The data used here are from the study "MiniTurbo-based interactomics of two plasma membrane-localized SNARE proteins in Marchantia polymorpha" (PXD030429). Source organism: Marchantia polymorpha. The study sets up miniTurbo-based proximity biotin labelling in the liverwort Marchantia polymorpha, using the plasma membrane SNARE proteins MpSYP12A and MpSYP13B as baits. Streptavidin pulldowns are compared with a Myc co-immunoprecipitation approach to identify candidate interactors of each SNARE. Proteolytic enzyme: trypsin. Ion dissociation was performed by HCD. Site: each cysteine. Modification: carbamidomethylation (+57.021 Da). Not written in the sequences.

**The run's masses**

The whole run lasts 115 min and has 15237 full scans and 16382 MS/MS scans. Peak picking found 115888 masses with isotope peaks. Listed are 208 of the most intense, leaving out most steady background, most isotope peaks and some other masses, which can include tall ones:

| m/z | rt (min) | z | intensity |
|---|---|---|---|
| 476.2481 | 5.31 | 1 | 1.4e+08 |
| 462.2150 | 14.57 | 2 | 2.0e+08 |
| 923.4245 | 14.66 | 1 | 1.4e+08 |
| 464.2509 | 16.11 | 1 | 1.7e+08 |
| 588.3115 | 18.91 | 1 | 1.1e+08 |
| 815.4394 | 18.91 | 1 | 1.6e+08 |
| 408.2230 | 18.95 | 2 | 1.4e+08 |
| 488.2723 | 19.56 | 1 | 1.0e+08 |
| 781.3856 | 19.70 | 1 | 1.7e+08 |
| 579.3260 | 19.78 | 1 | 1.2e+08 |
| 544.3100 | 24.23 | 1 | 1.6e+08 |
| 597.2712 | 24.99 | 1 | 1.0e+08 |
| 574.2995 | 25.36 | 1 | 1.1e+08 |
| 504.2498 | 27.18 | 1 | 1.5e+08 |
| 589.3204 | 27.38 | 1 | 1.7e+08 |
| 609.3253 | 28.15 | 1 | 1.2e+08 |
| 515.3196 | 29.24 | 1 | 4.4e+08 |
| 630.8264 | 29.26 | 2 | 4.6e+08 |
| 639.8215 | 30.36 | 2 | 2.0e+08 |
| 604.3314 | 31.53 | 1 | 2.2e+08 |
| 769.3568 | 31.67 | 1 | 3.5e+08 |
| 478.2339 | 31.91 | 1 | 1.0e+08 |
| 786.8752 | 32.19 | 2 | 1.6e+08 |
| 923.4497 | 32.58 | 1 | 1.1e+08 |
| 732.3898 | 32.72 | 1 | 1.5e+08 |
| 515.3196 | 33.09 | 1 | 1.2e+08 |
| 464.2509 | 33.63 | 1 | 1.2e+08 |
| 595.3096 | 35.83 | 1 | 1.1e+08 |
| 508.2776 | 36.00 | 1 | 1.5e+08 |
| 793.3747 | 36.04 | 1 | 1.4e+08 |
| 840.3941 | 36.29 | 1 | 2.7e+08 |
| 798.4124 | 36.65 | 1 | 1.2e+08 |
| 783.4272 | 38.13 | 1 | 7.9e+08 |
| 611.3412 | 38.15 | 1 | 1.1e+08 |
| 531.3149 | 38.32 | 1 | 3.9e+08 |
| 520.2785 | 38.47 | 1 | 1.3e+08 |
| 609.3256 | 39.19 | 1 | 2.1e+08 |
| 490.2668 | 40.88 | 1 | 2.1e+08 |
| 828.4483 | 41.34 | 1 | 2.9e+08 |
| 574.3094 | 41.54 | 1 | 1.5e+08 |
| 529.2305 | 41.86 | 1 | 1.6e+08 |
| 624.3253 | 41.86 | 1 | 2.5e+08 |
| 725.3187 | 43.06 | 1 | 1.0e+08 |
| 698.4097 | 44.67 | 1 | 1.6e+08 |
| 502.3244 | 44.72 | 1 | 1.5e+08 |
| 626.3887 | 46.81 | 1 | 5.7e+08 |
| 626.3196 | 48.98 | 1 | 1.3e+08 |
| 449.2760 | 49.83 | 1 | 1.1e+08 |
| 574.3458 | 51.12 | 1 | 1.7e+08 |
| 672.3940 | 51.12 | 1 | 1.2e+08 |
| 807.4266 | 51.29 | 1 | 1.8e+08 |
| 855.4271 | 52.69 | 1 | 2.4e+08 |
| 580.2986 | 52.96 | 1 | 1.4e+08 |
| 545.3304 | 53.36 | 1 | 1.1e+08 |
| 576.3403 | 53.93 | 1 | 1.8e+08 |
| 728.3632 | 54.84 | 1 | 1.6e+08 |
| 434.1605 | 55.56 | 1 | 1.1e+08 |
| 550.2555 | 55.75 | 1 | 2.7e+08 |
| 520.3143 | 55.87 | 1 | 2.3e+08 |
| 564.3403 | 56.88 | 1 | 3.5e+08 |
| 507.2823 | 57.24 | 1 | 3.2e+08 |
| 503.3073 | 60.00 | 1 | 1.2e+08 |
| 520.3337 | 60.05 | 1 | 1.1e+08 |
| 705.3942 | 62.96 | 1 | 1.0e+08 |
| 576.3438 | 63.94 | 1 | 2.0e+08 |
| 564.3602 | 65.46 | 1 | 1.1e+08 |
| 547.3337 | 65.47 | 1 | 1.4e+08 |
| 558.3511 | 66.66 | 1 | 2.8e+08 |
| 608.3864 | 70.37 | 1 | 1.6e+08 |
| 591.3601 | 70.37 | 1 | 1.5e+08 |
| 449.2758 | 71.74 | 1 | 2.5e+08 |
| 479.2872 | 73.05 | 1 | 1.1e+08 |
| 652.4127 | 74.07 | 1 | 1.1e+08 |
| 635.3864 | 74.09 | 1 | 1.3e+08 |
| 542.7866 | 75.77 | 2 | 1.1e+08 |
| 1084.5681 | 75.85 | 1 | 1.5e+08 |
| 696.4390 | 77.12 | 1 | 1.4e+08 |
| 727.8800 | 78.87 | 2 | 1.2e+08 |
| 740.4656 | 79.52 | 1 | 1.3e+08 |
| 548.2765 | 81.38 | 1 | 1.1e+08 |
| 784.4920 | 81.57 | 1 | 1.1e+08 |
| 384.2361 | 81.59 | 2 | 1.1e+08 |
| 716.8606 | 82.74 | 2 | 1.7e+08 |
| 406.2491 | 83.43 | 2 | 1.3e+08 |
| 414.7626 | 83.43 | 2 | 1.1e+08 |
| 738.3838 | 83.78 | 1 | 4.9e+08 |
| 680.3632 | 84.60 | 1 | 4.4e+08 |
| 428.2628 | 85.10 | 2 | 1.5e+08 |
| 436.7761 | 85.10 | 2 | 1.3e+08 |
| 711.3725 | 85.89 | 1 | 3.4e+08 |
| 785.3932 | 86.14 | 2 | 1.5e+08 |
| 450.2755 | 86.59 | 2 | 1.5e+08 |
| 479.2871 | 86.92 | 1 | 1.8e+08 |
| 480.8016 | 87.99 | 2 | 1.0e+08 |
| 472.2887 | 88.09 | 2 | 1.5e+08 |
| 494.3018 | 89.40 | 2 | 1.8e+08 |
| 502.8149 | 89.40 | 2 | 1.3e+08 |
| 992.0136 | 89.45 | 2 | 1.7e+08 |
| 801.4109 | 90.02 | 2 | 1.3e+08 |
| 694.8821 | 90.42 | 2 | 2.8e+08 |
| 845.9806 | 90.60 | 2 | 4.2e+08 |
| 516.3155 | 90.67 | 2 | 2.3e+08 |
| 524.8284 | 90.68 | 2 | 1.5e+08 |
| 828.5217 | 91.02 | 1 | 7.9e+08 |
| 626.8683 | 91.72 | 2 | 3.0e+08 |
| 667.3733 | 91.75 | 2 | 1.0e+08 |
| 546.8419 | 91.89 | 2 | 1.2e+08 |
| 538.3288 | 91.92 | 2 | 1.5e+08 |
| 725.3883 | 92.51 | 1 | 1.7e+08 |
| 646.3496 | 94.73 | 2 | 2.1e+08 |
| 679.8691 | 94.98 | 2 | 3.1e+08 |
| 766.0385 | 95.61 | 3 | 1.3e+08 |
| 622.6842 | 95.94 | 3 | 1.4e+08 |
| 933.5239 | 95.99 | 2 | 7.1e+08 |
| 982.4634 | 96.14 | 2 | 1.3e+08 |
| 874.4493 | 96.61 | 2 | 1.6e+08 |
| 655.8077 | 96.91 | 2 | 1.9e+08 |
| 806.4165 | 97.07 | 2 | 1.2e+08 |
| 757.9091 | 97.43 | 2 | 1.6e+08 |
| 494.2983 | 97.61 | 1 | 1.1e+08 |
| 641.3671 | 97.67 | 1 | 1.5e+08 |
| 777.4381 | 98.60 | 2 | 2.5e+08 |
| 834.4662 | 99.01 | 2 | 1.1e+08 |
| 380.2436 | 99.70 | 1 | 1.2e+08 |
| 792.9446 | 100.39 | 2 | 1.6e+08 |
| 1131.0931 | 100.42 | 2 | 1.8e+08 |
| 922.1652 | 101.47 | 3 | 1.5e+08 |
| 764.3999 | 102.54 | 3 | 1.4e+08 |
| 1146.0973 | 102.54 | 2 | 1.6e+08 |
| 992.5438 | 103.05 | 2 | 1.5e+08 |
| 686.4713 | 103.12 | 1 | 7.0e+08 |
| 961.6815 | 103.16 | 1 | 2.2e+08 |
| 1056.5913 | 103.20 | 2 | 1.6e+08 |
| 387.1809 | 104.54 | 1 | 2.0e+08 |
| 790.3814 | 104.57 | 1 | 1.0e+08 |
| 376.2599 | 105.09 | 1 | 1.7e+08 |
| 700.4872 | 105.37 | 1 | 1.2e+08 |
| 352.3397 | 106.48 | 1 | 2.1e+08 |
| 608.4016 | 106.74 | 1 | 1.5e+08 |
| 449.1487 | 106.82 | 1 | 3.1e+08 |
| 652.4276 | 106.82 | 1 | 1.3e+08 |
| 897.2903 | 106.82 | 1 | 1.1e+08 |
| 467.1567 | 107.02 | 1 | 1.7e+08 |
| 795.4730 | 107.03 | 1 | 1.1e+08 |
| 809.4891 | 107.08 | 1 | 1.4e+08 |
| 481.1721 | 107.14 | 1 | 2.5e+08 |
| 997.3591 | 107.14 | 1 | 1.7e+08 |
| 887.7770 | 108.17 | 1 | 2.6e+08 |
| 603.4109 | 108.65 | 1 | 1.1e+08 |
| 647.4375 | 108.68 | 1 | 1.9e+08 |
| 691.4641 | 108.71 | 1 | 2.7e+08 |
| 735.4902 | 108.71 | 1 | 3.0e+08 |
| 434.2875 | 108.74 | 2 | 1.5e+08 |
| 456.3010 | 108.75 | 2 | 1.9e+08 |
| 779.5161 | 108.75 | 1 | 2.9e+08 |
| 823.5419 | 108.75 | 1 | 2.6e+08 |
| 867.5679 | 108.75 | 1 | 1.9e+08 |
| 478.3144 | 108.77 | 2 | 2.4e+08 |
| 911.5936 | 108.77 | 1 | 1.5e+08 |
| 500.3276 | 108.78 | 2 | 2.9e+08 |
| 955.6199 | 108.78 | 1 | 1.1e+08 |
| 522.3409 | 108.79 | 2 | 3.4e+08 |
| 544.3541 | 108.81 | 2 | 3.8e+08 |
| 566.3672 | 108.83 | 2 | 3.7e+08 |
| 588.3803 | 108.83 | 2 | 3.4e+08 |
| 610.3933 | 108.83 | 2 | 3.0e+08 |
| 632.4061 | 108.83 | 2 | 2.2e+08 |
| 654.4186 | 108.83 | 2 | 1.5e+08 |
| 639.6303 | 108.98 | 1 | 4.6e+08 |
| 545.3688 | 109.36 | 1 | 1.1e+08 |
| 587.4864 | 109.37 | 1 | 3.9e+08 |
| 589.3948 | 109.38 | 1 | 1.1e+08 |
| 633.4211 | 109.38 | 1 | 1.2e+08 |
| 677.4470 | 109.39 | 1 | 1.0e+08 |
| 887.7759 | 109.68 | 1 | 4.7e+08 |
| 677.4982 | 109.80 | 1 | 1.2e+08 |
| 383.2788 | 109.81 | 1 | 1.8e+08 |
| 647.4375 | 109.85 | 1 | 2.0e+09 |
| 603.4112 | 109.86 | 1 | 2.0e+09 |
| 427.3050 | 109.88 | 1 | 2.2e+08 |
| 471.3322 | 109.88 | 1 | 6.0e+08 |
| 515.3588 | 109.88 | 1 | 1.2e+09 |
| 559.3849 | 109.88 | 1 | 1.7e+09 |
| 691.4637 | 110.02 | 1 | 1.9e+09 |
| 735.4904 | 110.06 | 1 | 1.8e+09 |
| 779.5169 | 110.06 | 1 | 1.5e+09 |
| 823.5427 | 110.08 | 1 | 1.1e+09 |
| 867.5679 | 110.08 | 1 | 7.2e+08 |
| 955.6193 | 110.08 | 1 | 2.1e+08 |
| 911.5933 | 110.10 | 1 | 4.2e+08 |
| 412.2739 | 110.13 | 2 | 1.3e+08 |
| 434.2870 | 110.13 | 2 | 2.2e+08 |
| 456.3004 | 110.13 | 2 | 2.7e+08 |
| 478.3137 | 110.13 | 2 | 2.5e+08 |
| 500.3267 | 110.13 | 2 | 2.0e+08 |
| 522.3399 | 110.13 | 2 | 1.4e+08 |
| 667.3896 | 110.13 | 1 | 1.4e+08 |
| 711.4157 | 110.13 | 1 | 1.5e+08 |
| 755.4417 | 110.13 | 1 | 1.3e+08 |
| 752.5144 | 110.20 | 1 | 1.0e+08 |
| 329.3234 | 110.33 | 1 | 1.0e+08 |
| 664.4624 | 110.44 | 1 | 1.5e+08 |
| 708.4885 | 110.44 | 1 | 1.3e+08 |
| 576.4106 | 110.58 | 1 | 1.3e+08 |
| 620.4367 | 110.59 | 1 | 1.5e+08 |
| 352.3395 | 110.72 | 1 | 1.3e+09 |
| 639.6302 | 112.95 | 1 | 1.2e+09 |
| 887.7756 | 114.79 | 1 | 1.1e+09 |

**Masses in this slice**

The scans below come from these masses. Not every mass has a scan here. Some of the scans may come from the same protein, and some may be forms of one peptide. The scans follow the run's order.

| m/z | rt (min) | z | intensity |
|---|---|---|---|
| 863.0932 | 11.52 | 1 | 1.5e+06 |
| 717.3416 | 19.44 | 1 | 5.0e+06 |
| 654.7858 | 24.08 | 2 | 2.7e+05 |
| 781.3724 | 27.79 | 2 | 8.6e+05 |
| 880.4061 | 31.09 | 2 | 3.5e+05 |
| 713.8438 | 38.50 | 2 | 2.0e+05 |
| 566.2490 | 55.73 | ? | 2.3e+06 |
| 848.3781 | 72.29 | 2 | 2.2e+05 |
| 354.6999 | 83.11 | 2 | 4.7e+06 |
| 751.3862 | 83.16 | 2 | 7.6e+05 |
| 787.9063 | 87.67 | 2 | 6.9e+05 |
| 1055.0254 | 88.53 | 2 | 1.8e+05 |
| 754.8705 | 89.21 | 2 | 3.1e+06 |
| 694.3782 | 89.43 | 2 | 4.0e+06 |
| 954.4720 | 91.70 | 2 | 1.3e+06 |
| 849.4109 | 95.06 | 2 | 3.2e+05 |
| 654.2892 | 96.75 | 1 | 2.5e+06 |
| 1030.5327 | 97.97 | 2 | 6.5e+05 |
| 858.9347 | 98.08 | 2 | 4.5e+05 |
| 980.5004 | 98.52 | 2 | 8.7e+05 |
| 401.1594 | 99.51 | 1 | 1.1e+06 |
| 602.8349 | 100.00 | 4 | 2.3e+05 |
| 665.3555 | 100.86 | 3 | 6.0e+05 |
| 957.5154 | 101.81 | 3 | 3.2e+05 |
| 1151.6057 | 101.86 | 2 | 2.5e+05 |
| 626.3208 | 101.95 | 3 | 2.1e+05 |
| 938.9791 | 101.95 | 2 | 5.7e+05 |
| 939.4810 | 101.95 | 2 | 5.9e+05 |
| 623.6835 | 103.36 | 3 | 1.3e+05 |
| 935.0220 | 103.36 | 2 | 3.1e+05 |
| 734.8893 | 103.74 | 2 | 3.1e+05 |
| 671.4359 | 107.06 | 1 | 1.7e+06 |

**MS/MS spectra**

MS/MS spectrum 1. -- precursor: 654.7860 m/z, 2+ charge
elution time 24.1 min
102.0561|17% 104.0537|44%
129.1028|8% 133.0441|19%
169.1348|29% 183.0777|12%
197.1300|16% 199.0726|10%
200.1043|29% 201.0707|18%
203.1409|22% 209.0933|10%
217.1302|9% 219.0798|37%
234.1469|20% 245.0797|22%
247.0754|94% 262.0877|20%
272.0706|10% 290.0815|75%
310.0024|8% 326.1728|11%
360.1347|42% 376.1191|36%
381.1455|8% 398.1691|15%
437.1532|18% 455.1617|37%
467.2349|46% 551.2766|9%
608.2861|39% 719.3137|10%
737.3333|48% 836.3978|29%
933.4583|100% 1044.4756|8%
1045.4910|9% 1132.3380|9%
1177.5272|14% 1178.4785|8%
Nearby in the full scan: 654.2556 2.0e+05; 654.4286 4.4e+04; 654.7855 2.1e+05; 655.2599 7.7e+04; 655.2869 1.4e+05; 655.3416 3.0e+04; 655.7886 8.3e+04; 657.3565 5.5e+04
Peak annotations:
y2 +SK: 234.1469
y5 +STE: 551.2766
y6 +G: 608.2861
y7 +E: 737.3333
y8 +V: 836.3978
y9 +P: 933.4583
y9²⁺: 467.2349
y11 +DE: 1177.5272
b2 +MD: 247.0754
b3 +E: 376.1191
y1-H2O: 129.1028
y7-H2O: 719.3137
y10-H2O: 1044.4756
b4-H2O: 455.1617
a2: 219.0798
int(PV-CO): 169.1348
int(PV): 197.1300
int(DE): 245.0797
int(EPV): 326.1728
imm E: 102.0561
imm M: 104.0537
Best candidate: MDEPVEGSTESK
How sure: near certain, 99%
Source protein: Uncharacterized protein (Mp_5g06580, A0AAF6BFM4)

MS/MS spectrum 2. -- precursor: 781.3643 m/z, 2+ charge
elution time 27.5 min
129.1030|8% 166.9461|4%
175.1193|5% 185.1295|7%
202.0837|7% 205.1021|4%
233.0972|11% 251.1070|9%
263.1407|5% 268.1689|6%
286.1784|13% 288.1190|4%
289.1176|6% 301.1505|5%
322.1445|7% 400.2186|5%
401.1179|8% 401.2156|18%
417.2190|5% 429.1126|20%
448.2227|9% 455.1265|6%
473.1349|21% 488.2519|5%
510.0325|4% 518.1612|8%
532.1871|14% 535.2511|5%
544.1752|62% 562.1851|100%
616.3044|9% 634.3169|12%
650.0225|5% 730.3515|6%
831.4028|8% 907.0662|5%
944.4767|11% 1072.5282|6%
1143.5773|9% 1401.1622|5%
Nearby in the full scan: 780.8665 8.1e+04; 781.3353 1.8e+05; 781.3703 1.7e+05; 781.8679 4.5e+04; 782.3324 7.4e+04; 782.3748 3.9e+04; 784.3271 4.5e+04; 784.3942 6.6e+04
Peak annotations:
y1 +R: 175.1193
y3 +PE: 401.2156
y5 +SQ: 616.3044
y6 +N: 730.3515
y7 +T: 831.4028
y8 +L: 944.4767
y9 +Q: 1072.5282
y10 +A: 1143.5773
b2 +SN: 202.0837
b3 +S: 289.1176
Best candidate: SNSEAQLTNSQPER with an M+1 precursor
How sure: very likely, 90%
Source protein: LysM domain-containing protein (AXG93_4139s1040, A0A176VRA9)

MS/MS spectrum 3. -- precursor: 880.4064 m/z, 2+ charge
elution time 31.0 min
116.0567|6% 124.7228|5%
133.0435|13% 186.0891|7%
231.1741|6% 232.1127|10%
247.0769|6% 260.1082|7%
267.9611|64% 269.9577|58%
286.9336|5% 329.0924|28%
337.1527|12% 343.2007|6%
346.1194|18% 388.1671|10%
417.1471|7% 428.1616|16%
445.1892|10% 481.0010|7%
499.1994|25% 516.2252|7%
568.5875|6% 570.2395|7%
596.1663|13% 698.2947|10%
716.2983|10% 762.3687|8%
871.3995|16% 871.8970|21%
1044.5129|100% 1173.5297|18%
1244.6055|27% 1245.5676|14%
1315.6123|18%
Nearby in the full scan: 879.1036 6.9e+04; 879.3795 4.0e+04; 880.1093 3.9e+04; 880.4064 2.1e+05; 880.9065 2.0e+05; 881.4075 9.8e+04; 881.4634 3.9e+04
Peak annotations:
y8: 762.3687
y11 +PAN: 1044.5129
y12 +E: 1173.5297
y13 +A: 1244.6055
y14 +A: 1315.6123
b2 +QG: 186.0891
b3 +C: 346.1194
b4 +V: 445.1892
b5 +A: 516.2252
b7 +AE: 716.2983
b3-NH3: 329.0924
b4-NH3: 428.1616
b5-NH3: 499.1994
b6-NH3: 570.2395
b7-H2O: 698.2947
prec-H2O²⁺: 871.3995
prec-NH3²⁺: 871.8970
int(CV-CO): 232.1127
int(CV): 260.1082
int(GCVA): 388.1671
imm C(cam): 133.0435
Best candidate: QGCVAAEPANGASAETAR
How sure: very likely, 90%
Source protein: alpha,alpha-trehalose-phosphate synthase (UDP-forming) (MARPO_0128s0020, A0A2R6W8M4)

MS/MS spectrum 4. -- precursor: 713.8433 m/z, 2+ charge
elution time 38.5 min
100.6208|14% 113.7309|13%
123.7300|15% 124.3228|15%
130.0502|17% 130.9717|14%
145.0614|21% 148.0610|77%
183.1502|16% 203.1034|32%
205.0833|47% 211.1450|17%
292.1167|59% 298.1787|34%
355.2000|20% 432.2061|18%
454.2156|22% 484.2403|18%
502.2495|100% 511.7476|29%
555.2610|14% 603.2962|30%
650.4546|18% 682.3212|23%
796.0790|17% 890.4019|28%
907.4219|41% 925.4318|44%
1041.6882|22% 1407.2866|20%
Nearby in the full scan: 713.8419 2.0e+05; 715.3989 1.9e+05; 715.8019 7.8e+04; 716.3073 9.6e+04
Peak annotations:
y1 +E: 148.0610
y2 +G: 205.0833
y3 +S: 292.1167
y5 +PL: 502.2495
y6 +T: 603.2962
b6: 682.3212
b9 +AAT: 925.4318
b10²⁺ +P: 511.7476
y1-H2O: 130.0502
y5-H2O: 484.2403
b9-H2O: 907.4219
b9-H2O²⁺: 454.2156
int(SG): 145.0614
int(PL-CO): 183.1502
int(PL): 211.1450
int(PLS): 298.1787
int(PLSG): 355.2000
Best candidate: QETSHVAATPLSGE
How sure: near certain, 99%
Source protein: Uncharacterized protein (Mp_5g06580, A0AAF6BFM4)

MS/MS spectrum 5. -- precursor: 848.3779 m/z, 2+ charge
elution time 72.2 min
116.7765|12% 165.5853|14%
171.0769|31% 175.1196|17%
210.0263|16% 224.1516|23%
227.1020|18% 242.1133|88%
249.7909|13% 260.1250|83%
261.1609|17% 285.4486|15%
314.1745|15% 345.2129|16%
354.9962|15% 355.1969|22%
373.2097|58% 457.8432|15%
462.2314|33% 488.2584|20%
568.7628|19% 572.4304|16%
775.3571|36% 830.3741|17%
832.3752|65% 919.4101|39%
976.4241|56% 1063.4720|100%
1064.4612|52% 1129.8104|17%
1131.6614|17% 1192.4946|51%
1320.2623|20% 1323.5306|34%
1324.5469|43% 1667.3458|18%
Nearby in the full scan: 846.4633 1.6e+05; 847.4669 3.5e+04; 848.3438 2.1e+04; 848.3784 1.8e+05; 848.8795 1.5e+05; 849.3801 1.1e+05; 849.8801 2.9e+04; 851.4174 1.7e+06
Peak annotations:
y1 +R: 175.1196
y4 +TAD: 462.2314
y7 +PSE: 775.3571
y8 +G: 832.3752
y9 +S: 919.4101
y10 +G: 976.4241
y11 +S: 1063.4720
y12 +E: 1192.4946
y13 +M: 1323.5306
b3 +STA: 260.1250
b4 +L: 373.2097
b2-H2O: 171.0769
b3-H2O: 242.1133
b4-H2O: 355.1969
a4: 345.2129
Best candidate: STALMESGSGPSETADR
How sure: near certain, 99%
Source protein: Uncharacterized protein (Mp_5g06580, A0AAF6BFM4)

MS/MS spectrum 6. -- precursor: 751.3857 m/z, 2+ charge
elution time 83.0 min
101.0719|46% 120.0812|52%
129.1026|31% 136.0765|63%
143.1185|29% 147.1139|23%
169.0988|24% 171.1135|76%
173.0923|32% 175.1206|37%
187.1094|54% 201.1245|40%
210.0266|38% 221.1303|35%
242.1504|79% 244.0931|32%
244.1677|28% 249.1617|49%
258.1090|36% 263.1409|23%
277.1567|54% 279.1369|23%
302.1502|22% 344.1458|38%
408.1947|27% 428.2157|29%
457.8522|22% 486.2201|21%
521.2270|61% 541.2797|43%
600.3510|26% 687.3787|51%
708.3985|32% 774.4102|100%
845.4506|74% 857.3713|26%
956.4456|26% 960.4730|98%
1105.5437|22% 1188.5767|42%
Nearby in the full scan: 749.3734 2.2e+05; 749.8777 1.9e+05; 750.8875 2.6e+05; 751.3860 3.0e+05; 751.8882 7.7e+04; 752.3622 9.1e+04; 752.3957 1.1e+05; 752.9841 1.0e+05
Peak annotations:
y1 +R: 175.1206
y6: 600.3510
y7 +S: 687.3787
y8 +S: 774.4102
y9 +A: 845.4506
y10 +D: 960.4730
y12 +DL: 1188.5767
b2 +VA: 171.1135
b3 +A: 242.1504
b5 +AD: 428.2157
a2: 143.1185
int(AAD): 258.1090
int(DLD): 344.1458
Best candidate: VAAADLDASSGSPLAR with an M+1 precursor
How sure: near certain, 99%
Source protein: Uncharacterized protein (Mp_5g06580, A0AAF6BFM4)

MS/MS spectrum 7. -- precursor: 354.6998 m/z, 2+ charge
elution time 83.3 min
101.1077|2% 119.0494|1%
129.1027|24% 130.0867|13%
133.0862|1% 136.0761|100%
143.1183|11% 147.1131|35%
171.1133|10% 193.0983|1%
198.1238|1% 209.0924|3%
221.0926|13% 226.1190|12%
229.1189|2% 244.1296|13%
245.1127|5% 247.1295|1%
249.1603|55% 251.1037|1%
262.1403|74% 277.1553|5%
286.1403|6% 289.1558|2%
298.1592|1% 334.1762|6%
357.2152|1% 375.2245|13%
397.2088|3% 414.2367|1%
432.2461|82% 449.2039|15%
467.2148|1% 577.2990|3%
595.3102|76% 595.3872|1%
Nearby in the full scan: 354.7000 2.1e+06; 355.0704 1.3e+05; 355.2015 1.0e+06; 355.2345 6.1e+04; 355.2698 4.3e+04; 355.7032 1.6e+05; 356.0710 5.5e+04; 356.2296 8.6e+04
Peak annotations: nothing assigned
Best candidate: unknown

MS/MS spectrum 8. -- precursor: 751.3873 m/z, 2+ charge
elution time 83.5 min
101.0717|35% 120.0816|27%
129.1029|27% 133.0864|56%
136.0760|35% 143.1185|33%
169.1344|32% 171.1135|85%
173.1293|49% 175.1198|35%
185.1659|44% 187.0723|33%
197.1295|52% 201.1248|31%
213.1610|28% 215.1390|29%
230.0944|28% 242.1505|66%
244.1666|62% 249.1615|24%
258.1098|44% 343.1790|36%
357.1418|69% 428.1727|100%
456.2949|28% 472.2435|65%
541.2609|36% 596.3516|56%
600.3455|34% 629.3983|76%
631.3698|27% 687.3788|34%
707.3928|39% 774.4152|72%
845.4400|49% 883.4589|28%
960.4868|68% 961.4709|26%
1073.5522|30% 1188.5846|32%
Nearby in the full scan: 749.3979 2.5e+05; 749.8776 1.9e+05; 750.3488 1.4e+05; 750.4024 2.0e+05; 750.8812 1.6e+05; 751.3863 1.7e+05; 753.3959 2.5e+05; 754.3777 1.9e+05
Peak annotations:
y1 +R: 175.1198
y4 +PLA: 456.2949
y6 +GS: 600.3455
y7 +S: 687.3788
y8 +S: 774.4152
y9 +A: 845.4400
y10 +D: 960.4868
y11 +L: 1073.5522
y12 +D: 1188.5846
b2 +VA: 171.1135
b3 +A: 242.1505
a2: 143.1185
int(AAD): 258.1098
Best candidate: VAAADLDASSGSPLAR with an M+1 precursor
How sure: near certain, 99%
Source protein: Uncharacterized protein (Mp_5g06580, A0AAF6BFM4)

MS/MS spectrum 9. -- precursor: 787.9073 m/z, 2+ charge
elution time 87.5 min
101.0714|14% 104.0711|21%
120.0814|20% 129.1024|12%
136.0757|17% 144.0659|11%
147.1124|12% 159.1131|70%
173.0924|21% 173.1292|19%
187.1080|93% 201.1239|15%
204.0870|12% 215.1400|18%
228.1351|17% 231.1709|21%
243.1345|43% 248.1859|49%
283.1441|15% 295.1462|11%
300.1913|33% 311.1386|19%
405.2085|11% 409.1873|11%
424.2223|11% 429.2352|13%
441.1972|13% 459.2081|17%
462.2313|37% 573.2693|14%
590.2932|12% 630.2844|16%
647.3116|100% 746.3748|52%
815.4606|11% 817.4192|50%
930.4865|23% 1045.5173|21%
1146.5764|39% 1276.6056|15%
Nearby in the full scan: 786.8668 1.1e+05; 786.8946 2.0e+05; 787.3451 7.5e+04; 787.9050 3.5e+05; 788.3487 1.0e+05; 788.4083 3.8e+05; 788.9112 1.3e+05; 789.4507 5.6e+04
Peak annotations:
y1 +K: 147.1124
y4 +GNS: 405.2085
y5 +G: 462.2313
y6 +Q: 590.2932
y7 +G: 647.3116
y8 +V: 746.3748
y9 +A: 817.4192
y10 +L: 930.4865
y11 +D: 1045.5173
y12 +T: 1146.5764
b2 +SV: 187.1080
b3 +L: 300.1913
b4 +E: 429.2352
y1-H2O: 129.1024
y6-NH3: 573.2693
y7-NH3: 630.2844
a2: 159.1131
int(LE-CO): 215.1400
int(AVG): 228.1351
int(LE): 243.1345
int(LETD): 459.2081
imm Q: 101.0714
Best candidate: SVLETDLAVGQGGNSK
How sure: near certain, 99%
Source protein: Uncharacterized protein (Mp_5g06580, A0AAF6BFM4)

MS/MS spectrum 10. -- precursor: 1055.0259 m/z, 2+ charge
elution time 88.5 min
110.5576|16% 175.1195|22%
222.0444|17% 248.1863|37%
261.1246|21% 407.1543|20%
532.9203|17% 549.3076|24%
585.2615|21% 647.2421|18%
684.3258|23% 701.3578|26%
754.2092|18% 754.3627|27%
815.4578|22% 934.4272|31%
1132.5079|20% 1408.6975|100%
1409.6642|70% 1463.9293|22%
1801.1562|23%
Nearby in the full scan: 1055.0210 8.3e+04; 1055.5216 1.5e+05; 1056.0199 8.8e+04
Peak annotations: nothing assigned
Best candidate: no confident match

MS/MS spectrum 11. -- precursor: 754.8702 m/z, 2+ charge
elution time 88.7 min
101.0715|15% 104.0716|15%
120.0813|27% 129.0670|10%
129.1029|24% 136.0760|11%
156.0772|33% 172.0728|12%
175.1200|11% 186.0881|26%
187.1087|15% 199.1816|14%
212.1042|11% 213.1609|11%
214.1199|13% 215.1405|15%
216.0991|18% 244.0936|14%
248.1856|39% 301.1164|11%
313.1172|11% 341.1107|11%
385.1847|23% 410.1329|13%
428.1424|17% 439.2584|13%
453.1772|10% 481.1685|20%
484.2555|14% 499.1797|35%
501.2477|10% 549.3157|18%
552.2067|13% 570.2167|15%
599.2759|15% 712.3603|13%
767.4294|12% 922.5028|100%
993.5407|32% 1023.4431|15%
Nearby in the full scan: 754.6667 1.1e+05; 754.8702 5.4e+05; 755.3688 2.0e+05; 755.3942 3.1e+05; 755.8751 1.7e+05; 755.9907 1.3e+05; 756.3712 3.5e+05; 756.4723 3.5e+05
Peak annotations:
y1 +H: 156.0772
y3 +TQ: 385.1847
y4 +V: 484.2555
y5 +D: 599.2759
y6 +L: 712.3603
y8 +PL: 922.5028
y9 +A: 993.5407
b2 +AN: 186.0881
b4-NH3: 341.1107
b5-NH3: 428.1424
b6-NH3: 499.1797
b7-NH3: 570.2167
int(NG): 172.0728
int(PLLD): 439.2584
imm Q: 101.0715
Best candidate: ANGDSAAPLLDVTQH
How sure: near certain, 98%
Source protein: phosphoserine transaminase (AXG93_4368s2020, A0A176VZU4)

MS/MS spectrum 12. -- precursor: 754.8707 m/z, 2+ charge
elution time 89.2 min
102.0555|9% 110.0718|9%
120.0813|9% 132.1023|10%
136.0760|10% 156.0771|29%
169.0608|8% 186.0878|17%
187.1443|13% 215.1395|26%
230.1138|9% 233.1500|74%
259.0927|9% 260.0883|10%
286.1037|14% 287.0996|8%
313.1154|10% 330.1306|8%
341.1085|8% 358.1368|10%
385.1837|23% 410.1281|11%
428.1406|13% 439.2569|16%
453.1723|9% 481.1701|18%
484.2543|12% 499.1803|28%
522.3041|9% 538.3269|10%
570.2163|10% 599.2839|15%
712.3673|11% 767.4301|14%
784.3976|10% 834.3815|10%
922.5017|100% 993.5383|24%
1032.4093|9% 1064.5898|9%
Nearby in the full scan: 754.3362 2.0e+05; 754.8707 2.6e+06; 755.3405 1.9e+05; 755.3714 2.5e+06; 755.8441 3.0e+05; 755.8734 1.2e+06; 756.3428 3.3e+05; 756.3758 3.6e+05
Same precursor as scan 11. Recurring here: that scan's b2, y1, y3, y4, y5, y6, y8 and y9.
Peak annotations:
y1 +H: 156.0771
y3 +TQ: 385.1837
y4 +V: 484.2543
y5 +D: 599.2839
y6 +L: 712.3673
y8 +PL: 922.5017
y9 +A: 993.5383
b2 +AN: 186.0878
b4 +GD: 358.1368
b2-NH3: 169.0608
b4-NH3: 341.1085
b5-NH3: 428.1406
b6-NH3: 499.1803
b7-NH3: 570.2163
int(TQ): 230.1138
int(GDS): 260.0883
int(NGD): 287.0996
int(PLLD): 439.2569
int(PLLDV): 538.3269
imm H: 110.0718
Best candidate: ANGDSAAPLLDVTQH
How sure: near certain, 98%
Source protein: phosphoserine transaminase (AXG93_4368s2020, A0A176VZU4)

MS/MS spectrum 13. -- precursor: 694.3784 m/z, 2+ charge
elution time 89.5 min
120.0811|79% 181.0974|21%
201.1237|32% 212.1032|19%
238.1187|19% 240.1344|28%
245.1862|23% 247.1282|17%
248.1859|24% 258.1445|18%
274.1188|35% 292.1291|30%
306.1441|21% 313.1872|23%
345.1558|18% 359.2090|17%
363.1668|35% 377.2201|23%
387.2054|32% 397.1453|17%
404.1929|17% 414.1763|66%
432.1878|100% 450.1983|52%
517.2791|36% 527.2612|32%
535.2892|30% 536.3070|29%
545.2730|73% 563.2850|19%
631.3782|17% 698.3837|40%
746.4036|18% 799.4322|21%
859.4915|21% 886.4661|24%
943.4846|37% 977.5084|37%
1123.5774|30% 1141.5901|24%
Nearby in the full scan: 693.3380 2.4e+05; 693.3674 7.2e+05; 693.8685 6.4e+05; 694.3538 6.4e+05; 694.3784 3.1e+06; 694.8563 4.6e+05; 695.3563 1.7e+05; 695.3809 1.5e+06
Peak annotations:
y7: 631.3782
y8 +D: 746.4036
y9 +L: 859.4915
b2 +NP: 212.1032
y2-NH3: 201.1237
y11-H2O²⁺: 535.2892
Best candidate: NPSDILDGTGVVAK with an M+2 precursor
How sure: toss-up, 60%
Source protein: Uncharacterized protein (Mp_5g06580, A0AAF6BFM4), if the peptide is right

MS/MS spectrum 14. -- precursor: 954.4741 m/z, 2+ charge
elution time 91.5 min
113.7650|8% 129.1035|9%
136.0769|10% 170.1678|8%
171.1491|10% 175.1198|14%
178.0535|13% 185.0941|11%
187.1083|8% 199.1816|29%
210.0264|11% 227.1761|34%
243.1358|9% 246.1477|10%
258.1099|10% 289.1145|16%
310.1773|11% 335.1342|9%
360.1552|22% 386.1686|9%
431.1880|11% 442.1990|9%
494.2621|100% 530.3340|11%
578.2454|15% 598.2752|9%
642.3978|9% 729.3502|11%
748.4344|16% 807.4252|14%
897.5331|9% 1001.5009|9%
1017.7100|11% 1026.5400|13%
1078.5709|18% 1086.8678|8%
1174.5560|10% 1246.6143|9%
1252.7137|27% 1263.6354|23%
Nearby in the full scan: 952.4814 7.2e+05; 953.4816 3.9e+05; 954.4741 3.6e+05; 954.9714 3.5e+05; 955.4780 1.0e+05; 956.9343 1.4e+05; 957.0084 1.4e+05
Peak annotations:
y2 +YK: 310.1773
y4 +PS: 494.2621
y7 +AEI: 807.4252
y10 +SAL: 1078.5709
b3 +SSN: 289.1145
b4 +A: 360.1552
b5 +A: 431.1880
y1-H2O: 129.1035
y12-NH3: 1246.6143
int(AAD): 258.1099
imm Y: 136.0769
Best candidate: SSNAADVNASALAEIPSYK
How sure: very likely, 90%
Source protein: Uncharacterized protein (Mp_5g06580, A0AAF6BFM4)

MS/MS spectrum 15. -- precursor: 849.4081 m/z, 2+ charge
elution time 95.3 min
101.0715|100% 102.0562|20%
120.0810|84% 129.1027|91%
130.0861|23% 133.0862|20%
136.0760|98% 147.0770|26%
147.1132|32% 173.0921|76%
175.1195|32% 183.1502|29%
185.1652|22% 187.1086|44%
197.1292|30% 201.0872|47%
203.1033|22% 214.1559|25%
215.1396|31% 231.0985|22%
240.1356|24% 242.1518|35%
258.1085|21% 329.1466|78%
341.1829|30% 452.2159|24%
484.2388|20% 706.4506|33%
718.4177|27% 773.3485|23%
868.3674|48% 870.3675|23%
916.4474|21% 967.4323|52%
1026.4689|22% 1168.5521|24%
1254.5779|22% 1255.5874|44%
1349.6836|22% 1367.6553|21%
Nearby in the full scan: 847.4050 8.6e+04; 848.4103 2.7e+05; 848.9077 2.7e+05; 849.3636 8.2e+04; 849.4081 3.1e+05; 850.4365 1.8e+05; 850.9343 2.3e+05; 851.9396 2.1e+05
Peak annotations:
y1 +K: 147.1132
y4 +SSM: 452.2159
y8: 868.3674
y9 +V: 967.4323
y12 +SSI: 1254.5779
y13 +L: 1367.6553
b2 +AE: 201.0872
b3 +Q: 329.1466
y1-H2O: 129.1027
y1-NH3: 130.0861
y13-H2O: 1349.6836
a2: 173.0921
imm Q: 101.0715
y12+i: 1255.5874
Best candidate: AEQLSSIVSEEASSMK with an M+2 precursor
How sure: very likely, 90%
Source protein: Uncharacterized protein (Mp_5g06580, A0AAF6BFM4)

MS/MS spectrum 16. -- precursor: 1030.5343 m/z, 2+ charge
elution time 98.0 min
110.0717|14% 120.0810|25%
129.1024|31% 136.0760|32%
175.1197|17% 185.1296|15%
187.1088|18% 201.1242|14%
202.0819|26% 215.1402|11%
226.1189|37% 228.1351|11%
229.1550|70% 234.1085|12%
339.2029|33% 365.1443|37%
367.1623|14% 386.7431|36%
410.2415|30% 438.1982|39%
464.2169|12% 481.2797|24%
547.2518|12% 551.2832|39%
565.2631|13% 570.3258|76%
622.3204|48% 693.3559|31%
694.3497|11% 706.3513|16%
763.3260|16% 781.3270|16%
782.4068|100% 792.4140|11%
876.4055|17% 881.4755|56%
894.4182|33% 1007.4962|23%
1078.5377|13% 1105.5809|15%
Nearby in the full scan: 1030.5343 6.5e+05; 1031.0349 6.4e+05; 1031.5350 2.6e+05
Peak annotations:
y7: 570.3258
y9 +PD: 782.4068
y10 +V: 881.4755
b2 +SN: 202.0819
b3 +Y: 365.1443
b4 +V: 464.2169
b5 +T: 565.2631
b7 +SE: 781.3270
b8 +I: 894.4182
b9 +L: 1007.4962
b10 +A: 1078.5377
b5-H2O: 547.2518
b7-H2O: 763.3260
b8-H2O: 876.4055
int(LA): 185.1296
int(VT): 201.1242
int(PGA): 226.1189
int(PGAL): 339.2029
int(PDPG): 367.1623
int(PGALA): 410.2415
int(PDPGA): 438.1982
int(PGALAA): 481.2797
int(PDPGAL): 551.2832
imm Y: 136.0760
Best candidate: SNYVTSEILATVPDPGALAAA
How sure: near certain, 99%
Source protein: 3,4-dihydroxy-2-butanone kinase (AXG93_3415s1380, A0A176WEB1)

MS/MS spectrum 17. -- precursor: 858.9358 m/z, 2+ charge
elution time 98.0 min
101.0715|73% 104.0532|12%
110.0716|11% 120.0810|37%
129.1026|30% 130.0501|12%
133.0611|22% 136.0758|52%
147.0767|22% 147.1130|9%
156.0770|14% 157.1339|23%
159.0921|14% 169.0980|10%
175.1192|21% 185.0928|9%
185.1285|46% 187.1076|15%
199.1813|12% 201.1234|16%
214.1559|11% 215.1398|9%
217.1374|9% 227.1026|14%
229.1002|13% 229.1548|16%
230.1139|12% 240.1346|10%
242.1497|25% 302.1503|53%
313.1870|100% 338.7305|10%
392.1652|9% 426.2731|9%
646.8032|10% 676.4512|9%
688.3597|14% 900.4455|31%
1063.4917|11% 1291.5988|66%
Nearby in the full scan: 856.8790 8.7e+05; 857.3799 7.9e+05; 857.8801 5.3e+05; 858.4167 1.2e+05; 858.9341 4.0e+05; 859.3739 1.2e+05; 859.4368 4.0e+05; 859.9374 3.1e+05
Peak annotations:
y1 +R: 175.1192
y6: 688.3597
y8 +PD: 900.4455
y9 +Y: 1063.4917
y11 +PM: 1291.5988
b2 +AL: 185.1285
b3 +Q: 313.1870
b4 +L: 426.2731
a2: 157.1339
int(LQ-CO): 214.1559
int(PM): 229.1002
int(LQ): 242.1497
int(PMY): 392.1652
imm Q: 101.0715
imm M: 104.0532
imm Y: 136.0758
Best candidate: ALQLPMYPDAEELAR
How sure: near certain, 99%
Source protein: Phospho-2-dehydro-3-deoxyheptonate aldolase (AXG93_4346s1040, A0A176WRX1)

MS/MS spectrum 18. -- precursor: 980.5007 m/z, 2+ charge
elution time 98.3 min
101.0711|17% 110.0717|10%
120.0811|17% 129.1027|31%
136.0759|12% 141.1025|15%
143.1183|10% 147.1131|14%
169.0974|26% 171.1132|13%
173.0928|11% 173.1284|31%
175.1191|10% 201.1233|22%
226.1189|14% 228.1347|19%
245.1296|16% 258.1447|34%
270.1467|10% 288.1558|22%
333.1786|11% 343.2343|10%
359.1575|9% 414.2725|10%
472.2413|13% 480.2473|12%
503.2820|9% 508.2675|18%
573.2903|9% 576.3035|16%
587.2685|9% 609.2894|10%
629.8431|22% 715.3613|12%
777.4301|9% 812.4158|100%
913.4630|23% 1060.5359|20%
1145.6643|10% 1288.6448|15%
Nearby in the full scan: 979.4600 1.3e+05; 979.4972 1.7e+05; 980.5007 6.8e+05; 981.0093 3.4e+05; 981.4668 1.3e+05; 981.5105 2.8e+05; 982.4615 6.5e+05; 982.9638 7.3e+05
Peak annotations:
y1 +K: 147.1131
y3 +EG: 333.1786
y5 +AV: 503.2820
y7 +PD: 715.3613
y8 +P: 812.4158
y9 +T: 913.4630
y10 +F: 1060.5359
y12 +DL: 1288.6448
b2 +TV: 201.1233
b3 +G: 258.1447
b6 +LSD: 573.2903
y1-H2O: 129.1027
a2: 173.1284
int(GL-CO): 143.1183
int(GL): 171.1132
int(PPDAV): 480.2473
int(PPDAVE): 609.2894
imm F: 120.0811
Best candidate: TVGLSDVDLFTPPDAVEGK
How sure: near certain, 99%
Source protein: LysM domain-containing protein (AXG93_4139s1040, A0A176VRA9)

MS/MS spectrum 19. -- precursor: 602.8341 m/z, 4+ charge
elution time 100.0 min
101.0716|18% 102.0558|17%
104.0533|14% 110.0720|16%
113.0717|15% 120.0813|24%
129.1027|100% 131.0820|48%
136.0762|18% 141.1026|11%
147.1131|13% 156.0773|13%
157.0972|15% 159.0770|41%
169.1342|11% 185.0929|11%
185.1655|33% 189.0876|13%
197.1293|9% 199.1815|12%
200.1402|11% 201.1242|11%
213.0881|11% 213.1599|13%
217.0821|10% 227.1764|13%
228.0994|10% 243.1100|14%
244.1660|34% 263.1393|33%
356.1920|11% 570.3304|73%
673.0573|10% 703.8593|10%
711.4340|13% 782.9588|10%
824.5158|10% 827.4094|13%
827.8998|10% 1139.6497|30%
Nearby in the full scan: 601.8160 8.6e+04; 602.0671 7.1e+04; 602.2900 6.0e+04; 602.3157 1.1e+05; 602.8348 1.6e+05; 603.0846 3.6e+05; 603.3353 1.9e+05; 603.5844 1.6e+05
Peak annotations:
y1 +K: 147.1131
y2 +P: 244.1660
y6: 711.4340
y7 +L: 824.5158
y10 +PSM: 1139.6497
y10²⁺: 570.3304
y14²⁺: 782.9588
b2 +AS: 159.0770
y1-H2O: 129.1027
b3-H2O: 228.0994
a2: 131.0820
imm Q: 101.0716
imm E: 102.0558
imm M: 104.0533
Best candidate: ASSEQEIVKTPVPSMLEKPLPK
How sure: very likely, 90%
Source protein: Uncharacterized protein (Mp_5g06580, A0AAF6BFM4)

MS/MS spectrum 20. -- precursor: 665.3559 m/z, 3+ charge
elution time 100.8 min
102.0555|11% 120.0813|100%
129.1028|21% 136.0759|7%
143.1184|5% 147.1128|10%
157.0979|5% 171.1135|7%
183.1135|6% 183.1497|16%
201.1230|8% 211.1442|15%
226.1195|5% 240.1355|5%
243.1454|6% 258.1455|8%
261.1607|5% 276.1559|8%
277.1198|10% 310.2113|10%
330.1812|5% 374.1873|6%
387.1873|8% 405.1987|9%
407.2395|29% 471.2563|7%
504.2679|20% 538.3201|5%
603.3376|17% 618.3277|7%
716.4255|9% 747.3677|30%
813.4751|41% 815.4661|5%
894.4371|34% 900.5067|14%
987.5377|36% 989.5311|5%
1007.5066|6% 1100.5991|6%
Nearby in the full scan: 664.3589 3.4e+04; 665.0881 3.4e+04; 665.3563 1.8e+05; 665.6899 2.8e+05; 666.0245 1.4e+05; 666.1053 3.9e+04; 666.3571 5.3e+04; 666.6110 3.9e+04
Peak annotations:
y1 +K: 147.1128
y2 +E: 276.1559
y3 +E: 405.1987
y4 +V: 504.2679
y5 +V: 603.3376
y6 +I: 716.4255
y7 +P: 813.4751
y7²⁺: 407.2395
y8 +S: 900.5067
y9 +S: 987.5377
b2 +NK: 243.1454
b4 +EV: 471.2563
b5 +F: 618.3277
b6 +E: 747.3677
b6²⁺: 374.1873
b7 +F: 894.4371
y1-H2O: 129.1028
y2-H2O: 258.1455
y3-H2O: 387.1873
b2-NH3: 226.1195
int(LS-H2O): 183.1135
int(PI-CO): 183.1497
int(LS): 201.1230
int(PI): 211.1442
int(FL): 261.1607
int(FE): 277.1198
int(PIV): 310.2113
imm E: 102.0555
imm F: 120.0813
Best candidate: NKEVFEFLSSPIVVEEK
How sure: near certain, 99%
Source protein: ATP synthase delta chain, chloroplastic (AXG93_1356s1050, A0A176WST2)

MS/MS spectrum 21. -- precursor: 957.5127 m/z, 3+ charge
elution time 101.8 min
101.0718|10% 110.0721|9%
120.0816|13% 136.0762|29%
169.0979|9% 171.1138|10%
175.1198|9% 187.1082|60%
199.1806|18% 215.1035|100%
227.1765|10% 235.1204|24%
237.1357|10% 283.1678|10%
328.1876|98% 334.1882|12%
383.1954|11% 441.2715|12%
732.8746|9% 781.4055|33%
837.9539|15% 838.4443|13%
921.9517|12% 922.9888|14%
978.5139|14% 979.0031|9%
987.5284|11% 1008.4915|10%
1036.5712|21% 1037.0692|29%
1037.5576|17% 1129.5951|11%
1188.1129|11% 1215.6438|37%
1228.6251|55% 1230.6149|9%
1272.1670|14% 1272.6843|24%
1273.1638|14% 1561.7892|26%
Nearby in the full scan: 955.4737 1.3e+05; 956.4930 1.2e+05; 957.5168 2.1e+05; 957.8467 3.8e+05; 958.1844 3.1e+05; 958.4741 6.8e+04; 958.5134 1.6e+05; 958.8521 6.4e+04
Peak annotations:
y1 +R: 175.1198
y10: 1228.6251
y12²⁺ +HV: 732.8746
y13 +P: 1561.7892
y13²⁺: 781.4055
y14²⁺ +L: 837.9539
y16²⁺ +AV: 922.9888
y18²⁺ +VQ: 1036.5712
y20²⁺ +SV: 1129.5951
y22²⁺ +GD: 1215.6438
y23²⁺ +L: 1272.1670
b2 +DV: 215.1035
b3 +L: 328.1876
b4 +L: 441.2715
y17-NH3²⁺: 978.5139
a2: 187.1082
int(LG): 171.1138
int(LL-CO): 199.1806
int(LL): 227.1765
int(PH): 235.1204
int(HV): 237.1357
int(PHV): 334.1882
imm Q: 101.0718
imm H: 110.0721
y18²⁺+i: 1037.0692
Best candidate: DVLLGDSVVQAVLPHVPITQEEINER
How sure: very likely, 90%
Source protein: Uncharacterized protein (Mp_5g06580, A0AAF6BFM4)

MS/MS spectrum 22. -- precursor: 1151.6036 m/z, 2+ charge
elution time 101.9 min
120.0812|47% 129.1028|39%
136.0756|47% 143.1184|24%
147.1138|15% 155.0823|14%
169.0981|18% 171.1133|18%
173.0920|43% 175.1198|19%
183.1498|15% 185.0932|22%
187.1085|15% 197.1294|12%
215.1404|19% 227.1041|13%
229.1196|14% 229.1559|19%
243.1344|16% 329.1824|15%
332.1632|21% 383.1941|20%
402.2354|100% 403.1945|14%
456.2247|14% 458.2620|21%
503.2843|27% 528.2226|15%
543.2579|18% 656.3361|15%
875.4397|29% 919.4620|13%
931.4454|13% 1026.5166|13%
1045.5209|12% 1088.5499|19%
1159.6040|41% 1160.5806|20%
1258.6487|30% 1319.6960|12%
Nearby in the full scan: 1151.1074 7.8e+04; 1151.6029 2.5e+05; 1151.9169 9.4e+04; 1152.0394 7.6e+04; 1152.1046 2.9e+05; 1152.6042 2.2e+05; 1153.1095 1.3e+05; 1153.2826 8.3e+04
Peak annotations:
y1 +K: 147.1138
y4 +PGT: 402.2354
y5 +T: 503.2843
y9: 875.4397
y11 +NV: 1088.5499
y12 +A: 1159.6040
y13 +V: 1258.6487
b2 +SP: 185.0932
b3 +F: 332.1632
b4 +A: 403.1945
b9: 931.4454
y1-H2O: 129.1028
b6-H2O: 543.2579
b7-H2O: 656.3361
b10-H2O: 1026.5166
int(VA-CO): 143.1184
int(PG): 155.0823
int(VA): 171.1133
int(TI-H2O): 197.1294
int(TI): 215.1404
int(IE): 243.1344
imm F: 120.0812
Best candidate: SPFAGTIEQIVANVGDTVTPGTK
How sure: near certain, 99%
Source protein: dihydrolipoyllysine-residue succinyltransferase (AXG93_3426s1290, A0A176VF59)

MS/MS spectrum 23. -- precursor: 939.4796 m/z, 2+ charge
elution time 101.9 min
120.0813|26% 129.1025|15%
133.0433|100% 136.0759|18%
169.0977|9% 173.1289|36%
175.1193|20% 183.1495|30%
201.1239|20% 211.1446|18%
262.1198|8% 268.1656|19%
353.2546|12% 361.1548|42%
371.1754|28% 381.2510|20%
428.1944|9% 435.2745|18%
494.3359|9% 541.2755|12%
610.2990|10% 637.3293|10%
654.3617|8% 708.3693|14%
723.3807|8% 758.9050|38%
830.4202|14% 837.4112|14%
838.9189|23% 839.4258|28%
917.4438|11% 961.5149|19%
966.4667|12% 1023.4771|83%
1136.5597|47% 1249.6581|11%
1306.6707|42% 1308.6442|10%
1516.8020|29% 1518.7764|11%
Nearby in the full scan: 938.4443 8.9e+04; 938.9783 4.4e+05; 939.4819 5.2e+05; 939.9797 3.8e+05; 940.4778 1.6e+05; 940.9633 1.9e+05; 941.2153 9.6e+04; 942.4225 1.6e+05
Peak annotations:
y1 +R: 175.1193
y3 +FI: 435.2745
y5 +SD: 637.3293
y6 +A: 708.3693
y7 +E: 837.4112
y9 +GE: 1023.4771
y10 +L: 1136.5597
y12 +GL: 1306.6707
y14 +PI: 1516.8020
y14²⁺: 758.9050
y15²⁺ +C: 838.9189
b2 +SI: 201.1239
b3 +C: 361.1548
b6-H2O: 610.2990
b7-H2O: 723.3807
a2: 173.1289
int(PI-CO): 183.1495
int(PI): 211.1446
int(PIG): 268.1656
int(ICP): 371.1754
int(PIGL): 381.2510
int(CPIG): 428.1944
int(PIGLL): 494.3359
imm F: 120.0813
imm C(cam): 133.0433
y15²⁺+i: 839.4258
Best candidate: SICPIGLLGEEASDFIR with an M+1 precursor
How sure: near certain, 99%
Source protein: Uncharacterized protein (Mp_5g06580, A0AAF6BFM4)

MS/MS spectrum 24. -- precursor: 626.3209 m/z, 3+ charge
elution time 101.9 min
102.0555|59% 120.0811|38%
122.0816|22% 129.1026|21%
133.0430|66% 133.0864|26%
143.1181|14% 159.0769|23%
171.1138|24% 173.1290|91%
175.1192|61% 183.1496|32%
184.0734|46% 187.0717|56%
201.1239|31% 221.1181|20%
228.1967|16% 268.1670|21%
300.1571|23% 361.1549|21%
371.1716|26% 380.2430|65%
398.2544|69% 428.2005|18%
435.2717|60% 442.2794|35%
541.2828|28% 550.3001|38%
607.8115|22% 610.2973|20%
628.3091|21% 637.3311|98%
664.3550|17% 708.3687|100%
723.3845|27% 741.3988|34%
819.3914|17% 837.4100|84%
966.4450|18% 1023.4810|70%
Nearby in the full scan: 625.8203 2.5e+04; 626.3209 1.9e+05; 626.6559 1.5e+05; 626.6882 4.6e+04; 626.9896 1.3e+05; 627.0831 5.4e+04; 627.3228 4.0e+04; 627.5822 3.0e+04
Peak annotations:
y1 +R: 175.1192
y3 +FI: 435.2717
y4 +D: 550.3001
y5 +S: 637.3311
y6 +A: 708.3687
y7 +E: 837.4100
y8 +E: 966.4450
y9 +G: 1023.4810
b2 +SI: 201.1239
b3 +C: 361.1549
b6 +PIG: 628.3091
b7 +L: 741.3988
b6-H2O: 610.2973
b7-H2O: 723.3845
a2: 173.1290
int(IG-CO): 143.1181
int(AS): 159.0769
int(IG): 171.1138
int(GE): 187.0717
int(PIG): 268.1670
int(LGE): 300.1571
int(CPIG): 428.2005
imm E: 102.0555
imm F: 120.0811
imm C(cam): 133.0430
Best candidate: SICPIGLLGEEASDFIR
How sure: near certain, 99%
Source protein: Uncharacterized protein (Mp_5g06580, A0AAF6BFM4)

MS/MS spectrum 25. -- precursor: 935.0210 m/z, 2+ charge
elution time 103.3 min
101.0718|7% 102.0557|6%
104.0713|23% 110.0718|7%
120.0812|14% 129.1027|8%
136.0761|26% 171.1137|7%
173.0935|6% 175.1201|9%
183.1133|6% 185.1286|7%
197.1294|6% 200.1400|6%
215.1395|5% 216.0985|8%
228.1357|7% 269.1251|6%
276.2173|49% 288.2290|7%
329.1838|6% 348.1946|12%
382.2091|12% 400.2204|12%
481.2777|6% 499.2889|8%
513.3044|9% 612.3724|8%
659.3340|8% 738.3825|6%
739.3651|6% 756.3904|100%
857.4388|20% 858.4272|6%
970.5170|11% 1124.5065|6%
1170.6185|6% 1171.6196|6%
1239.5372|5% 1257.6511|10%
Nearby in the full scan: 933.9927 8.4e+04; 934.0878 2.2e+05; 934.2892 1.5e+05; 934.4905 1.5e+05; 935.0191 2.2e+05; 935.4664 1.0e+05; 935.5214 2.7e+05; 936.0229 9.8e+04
Peak annotations:
y6: 659.3340
y7 +P: 756.3904
y8 +T: 857.4388
y9 +L: 970.5170
y12 +SSL: 1257.6511
b4: 329.1838
b5 +A: 400.2204
b6 +L: 513.3044
b7 +V: 612.3724
y1-H2O: 129.1027
y7-H2O: 738.3825
y7-NH3: 739.3651
b5-H2O: 382.2091
a2: 101.0718
int(AI): 185.1286
int(LT-H2O): 197.1294
int(LT): 215.1395
imm E: 102.0557
Best candidate: GAISALVSSLLTPPGETQK
How sure: near certain, 99%
Source protein: Uncharacterized protein (Mp_5g06580, A0AAF6BFM4)

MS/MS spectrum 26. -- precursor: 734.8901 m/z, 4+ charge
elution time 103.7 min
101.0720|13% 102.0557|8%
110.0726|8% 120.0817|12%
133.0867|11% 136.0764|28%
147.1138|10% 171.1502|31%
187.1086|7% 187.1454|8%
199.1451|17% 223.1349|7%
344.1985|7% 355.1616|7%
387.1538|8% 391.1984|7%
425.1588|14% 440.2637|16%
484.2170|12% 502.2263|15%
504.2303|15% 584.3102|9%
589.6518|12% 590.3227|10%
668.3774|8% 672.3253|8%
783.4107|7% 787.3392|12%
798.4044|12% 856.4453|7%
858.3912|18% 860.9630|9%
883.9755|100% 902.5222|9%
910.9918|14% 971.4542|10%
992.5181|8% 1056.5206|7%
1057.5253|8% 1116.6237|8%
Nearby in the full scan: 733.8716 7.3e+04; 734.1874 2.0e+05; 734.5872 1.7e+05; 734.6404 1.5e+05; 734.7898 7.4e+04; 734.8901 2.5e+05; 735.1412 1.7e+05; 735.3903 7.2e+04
Peak annotations:
y1 +K: 147.1138
y4 +VGH: 440.2637
y6 +LD: 668.3774
y16²⁺: 883.9755
y16³⁺: 589.6518
b2 +VV: 199.1451
b10: 1056.5206
a2: 171.1502
int(VPF): 344.1985
int(PADA): 355.1616
int(PFVC): 504.2303
int(PPFLE): 584.3102
int(PFVCPA): 672.3253
imm E: 102.0557
imm H: 110.0726
imm F: 120.0817
b10+i: 1057.5253
Best candidate: VVPFVCPADAIPPFLEVDLSTLDVGHK with an M+1 precursor
How sure: very likely, 90%
Source protein: Uncharacterized protein (AXG93_1278s1010, A0A176WS24)

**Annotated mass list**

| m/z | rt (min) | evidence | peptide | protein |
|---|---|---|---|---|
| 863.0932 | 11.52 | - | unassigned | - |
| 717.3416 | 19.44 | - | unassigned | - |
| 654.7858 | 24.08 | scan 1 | MDEPVEGSTESK | Uncharacterized protein (A0AAF6BFM4) |
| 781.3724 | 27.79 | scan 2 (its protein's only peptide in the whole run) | SNSEAQLTNSQPER with an M+1 precursor | LysM domain-containing protein (A0A176VRA9) (rests on one peptide) |
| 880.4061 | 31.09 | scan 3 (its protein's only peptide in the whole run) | QGCVAAEPANGASAETAR | alpha,alpha-trehalose-phosphate synthase (UDP-forming) (A0A2R6W8M4) (rests on one peptide) |
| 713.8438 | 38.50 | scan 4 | QETSHVAATPLSGE | Uncharacterized protein (A0AAF6BFM4) |
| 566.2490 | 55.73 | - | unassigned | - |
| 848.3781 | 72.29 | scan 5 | STALMESGSGPSETADR | Uncharacterized protein (A0AAF6BFM4) |
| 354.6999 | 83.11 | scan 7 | unassigned | - |
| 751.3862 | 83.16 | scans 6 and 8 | VAAADLDASSGSPLAR with an M+1 precursor | Uncharacterized protein (A0AAF6BFM4) |
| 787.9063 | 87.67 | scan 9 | SVLETDLAVGQGGNSK | Uncharacterized protein (A0AAF6BFM4) |
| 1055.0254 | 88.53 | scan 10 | unassigned | - |
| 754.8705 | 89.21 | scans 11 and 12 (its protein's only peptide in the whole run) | ANGDSAAPLLDVTQH | phosphoserine transaminase (A0A176VZU4) (rests on one peptide) |
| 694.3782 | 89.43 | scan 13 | NPSDILDGTGVVAK with an M+2 precursor (uncertain) | Uncharacterized protein (A0AAF6BFM4), if the peptide is right |
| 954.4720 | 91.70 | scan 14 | SSNAADVNASALAEIPSYK | Uncharacterized protein (A0AAF6BFM4) |
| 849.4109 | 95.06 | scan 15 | AEQLSSIVSEEASSMK with an M+2 precursor | Uncharacterized protein (A0AAF6BFM4) |
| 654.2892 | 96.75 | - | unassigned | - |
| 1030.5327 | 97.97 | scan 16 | SNYVTSEILATVPDPGALAAA | 3,4-dihydroxy-2-butanone kinase (A0A176WEB1) |
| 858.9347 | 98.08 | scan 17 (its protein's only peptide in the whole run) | ALQLPMYPDAEELAR | Phospho-2-dehydro-3-deoxyheptonate aldolase (A0A176WRX1) (rests on one peptide) |
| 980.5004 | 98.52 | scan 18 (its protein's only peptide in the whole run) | TVGLSDVDLFTPPDAVEGK | LysM domain-containing protein (A0A176VRA9) (rests on one peptide) |
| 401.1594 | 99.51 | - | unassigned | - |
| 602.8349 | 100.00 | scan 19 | ASSEQEIVKTPVPSMLEKPLPK | Uncharacterized protein (A0AAF6BFM4) |
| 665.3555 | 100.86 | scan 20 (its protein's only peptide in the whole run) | NKEVFEFLSSPIVVEEK | ATP synthase delta chain, chloroplastic (A0A176WST2) (rests on one peptide) |
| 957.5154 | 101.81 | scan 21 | DVLLGDSVVQAVLPHVPITQEEINER | Uncharacterized protein (A0AAF6BFM4) |
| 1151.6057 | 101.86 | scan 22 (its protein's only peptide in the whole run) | SPFAGTIEQIVANVGDTVTPGTK | dihydrolipoyllysine-residue succinyltransferase (A0A176VF59) (rests on one peptide) |
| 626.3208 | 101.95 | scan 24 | SICPIGLLGEEASDFIR | Uncharacterized protein (A0AAF6BFM4) |
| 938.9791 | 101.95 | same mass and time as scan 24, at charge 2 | SICPIGLLGEEASDFIR | Uncharacterized protein (A0AAF6BFM4) |
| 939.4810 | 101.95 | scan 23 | SICPIGLLGEEASDFIR with an M+1 precursor | Uncharacterized protein (A0AAF6BFM4) |
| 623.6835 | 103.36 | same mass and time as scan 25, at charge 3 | GAISALVSSLLTPPGETQK | Uncharacterized protein (A0AAF6BFM4) |
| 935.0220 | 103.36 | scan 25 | GAISALVSSLLTPPGETQK | Uncharacterized protein (A0AAF6BFM4) |
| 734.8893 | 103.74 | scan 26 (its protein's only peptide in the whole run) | VVPFVCPADAIPPFLEVDLSTLDVGHK with an M+1 precursor | Uncharacterized protein (A0A176WS24) (rests on one peptide) |
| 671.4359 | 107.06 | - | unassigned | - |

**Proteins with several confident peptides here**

- Scans 1, 4, 5, 6, 8, 9, 14, 15, 19, 21, 23, 24 and 25: 11 peptides of Uncharacterized protein (Mp_5g06580, A0AAF6BFM4). These scans cover residues 3618-3633, 3779-3800, 4251-4269, 4482-4497, 4515-4530, 4832-4850, 5493-5518, 5792-5803, 6010-6026, 6689-6705 and 6777-6790 of its 7993 residues. Scan 13 may belong here too.
- Scans 2 and 18: 2 peptides of LysM domain-containing protein (AXG93_4139s1040, A0A176VRA9). These scans cover residues 104-122 and 381-394 of its 541 residues.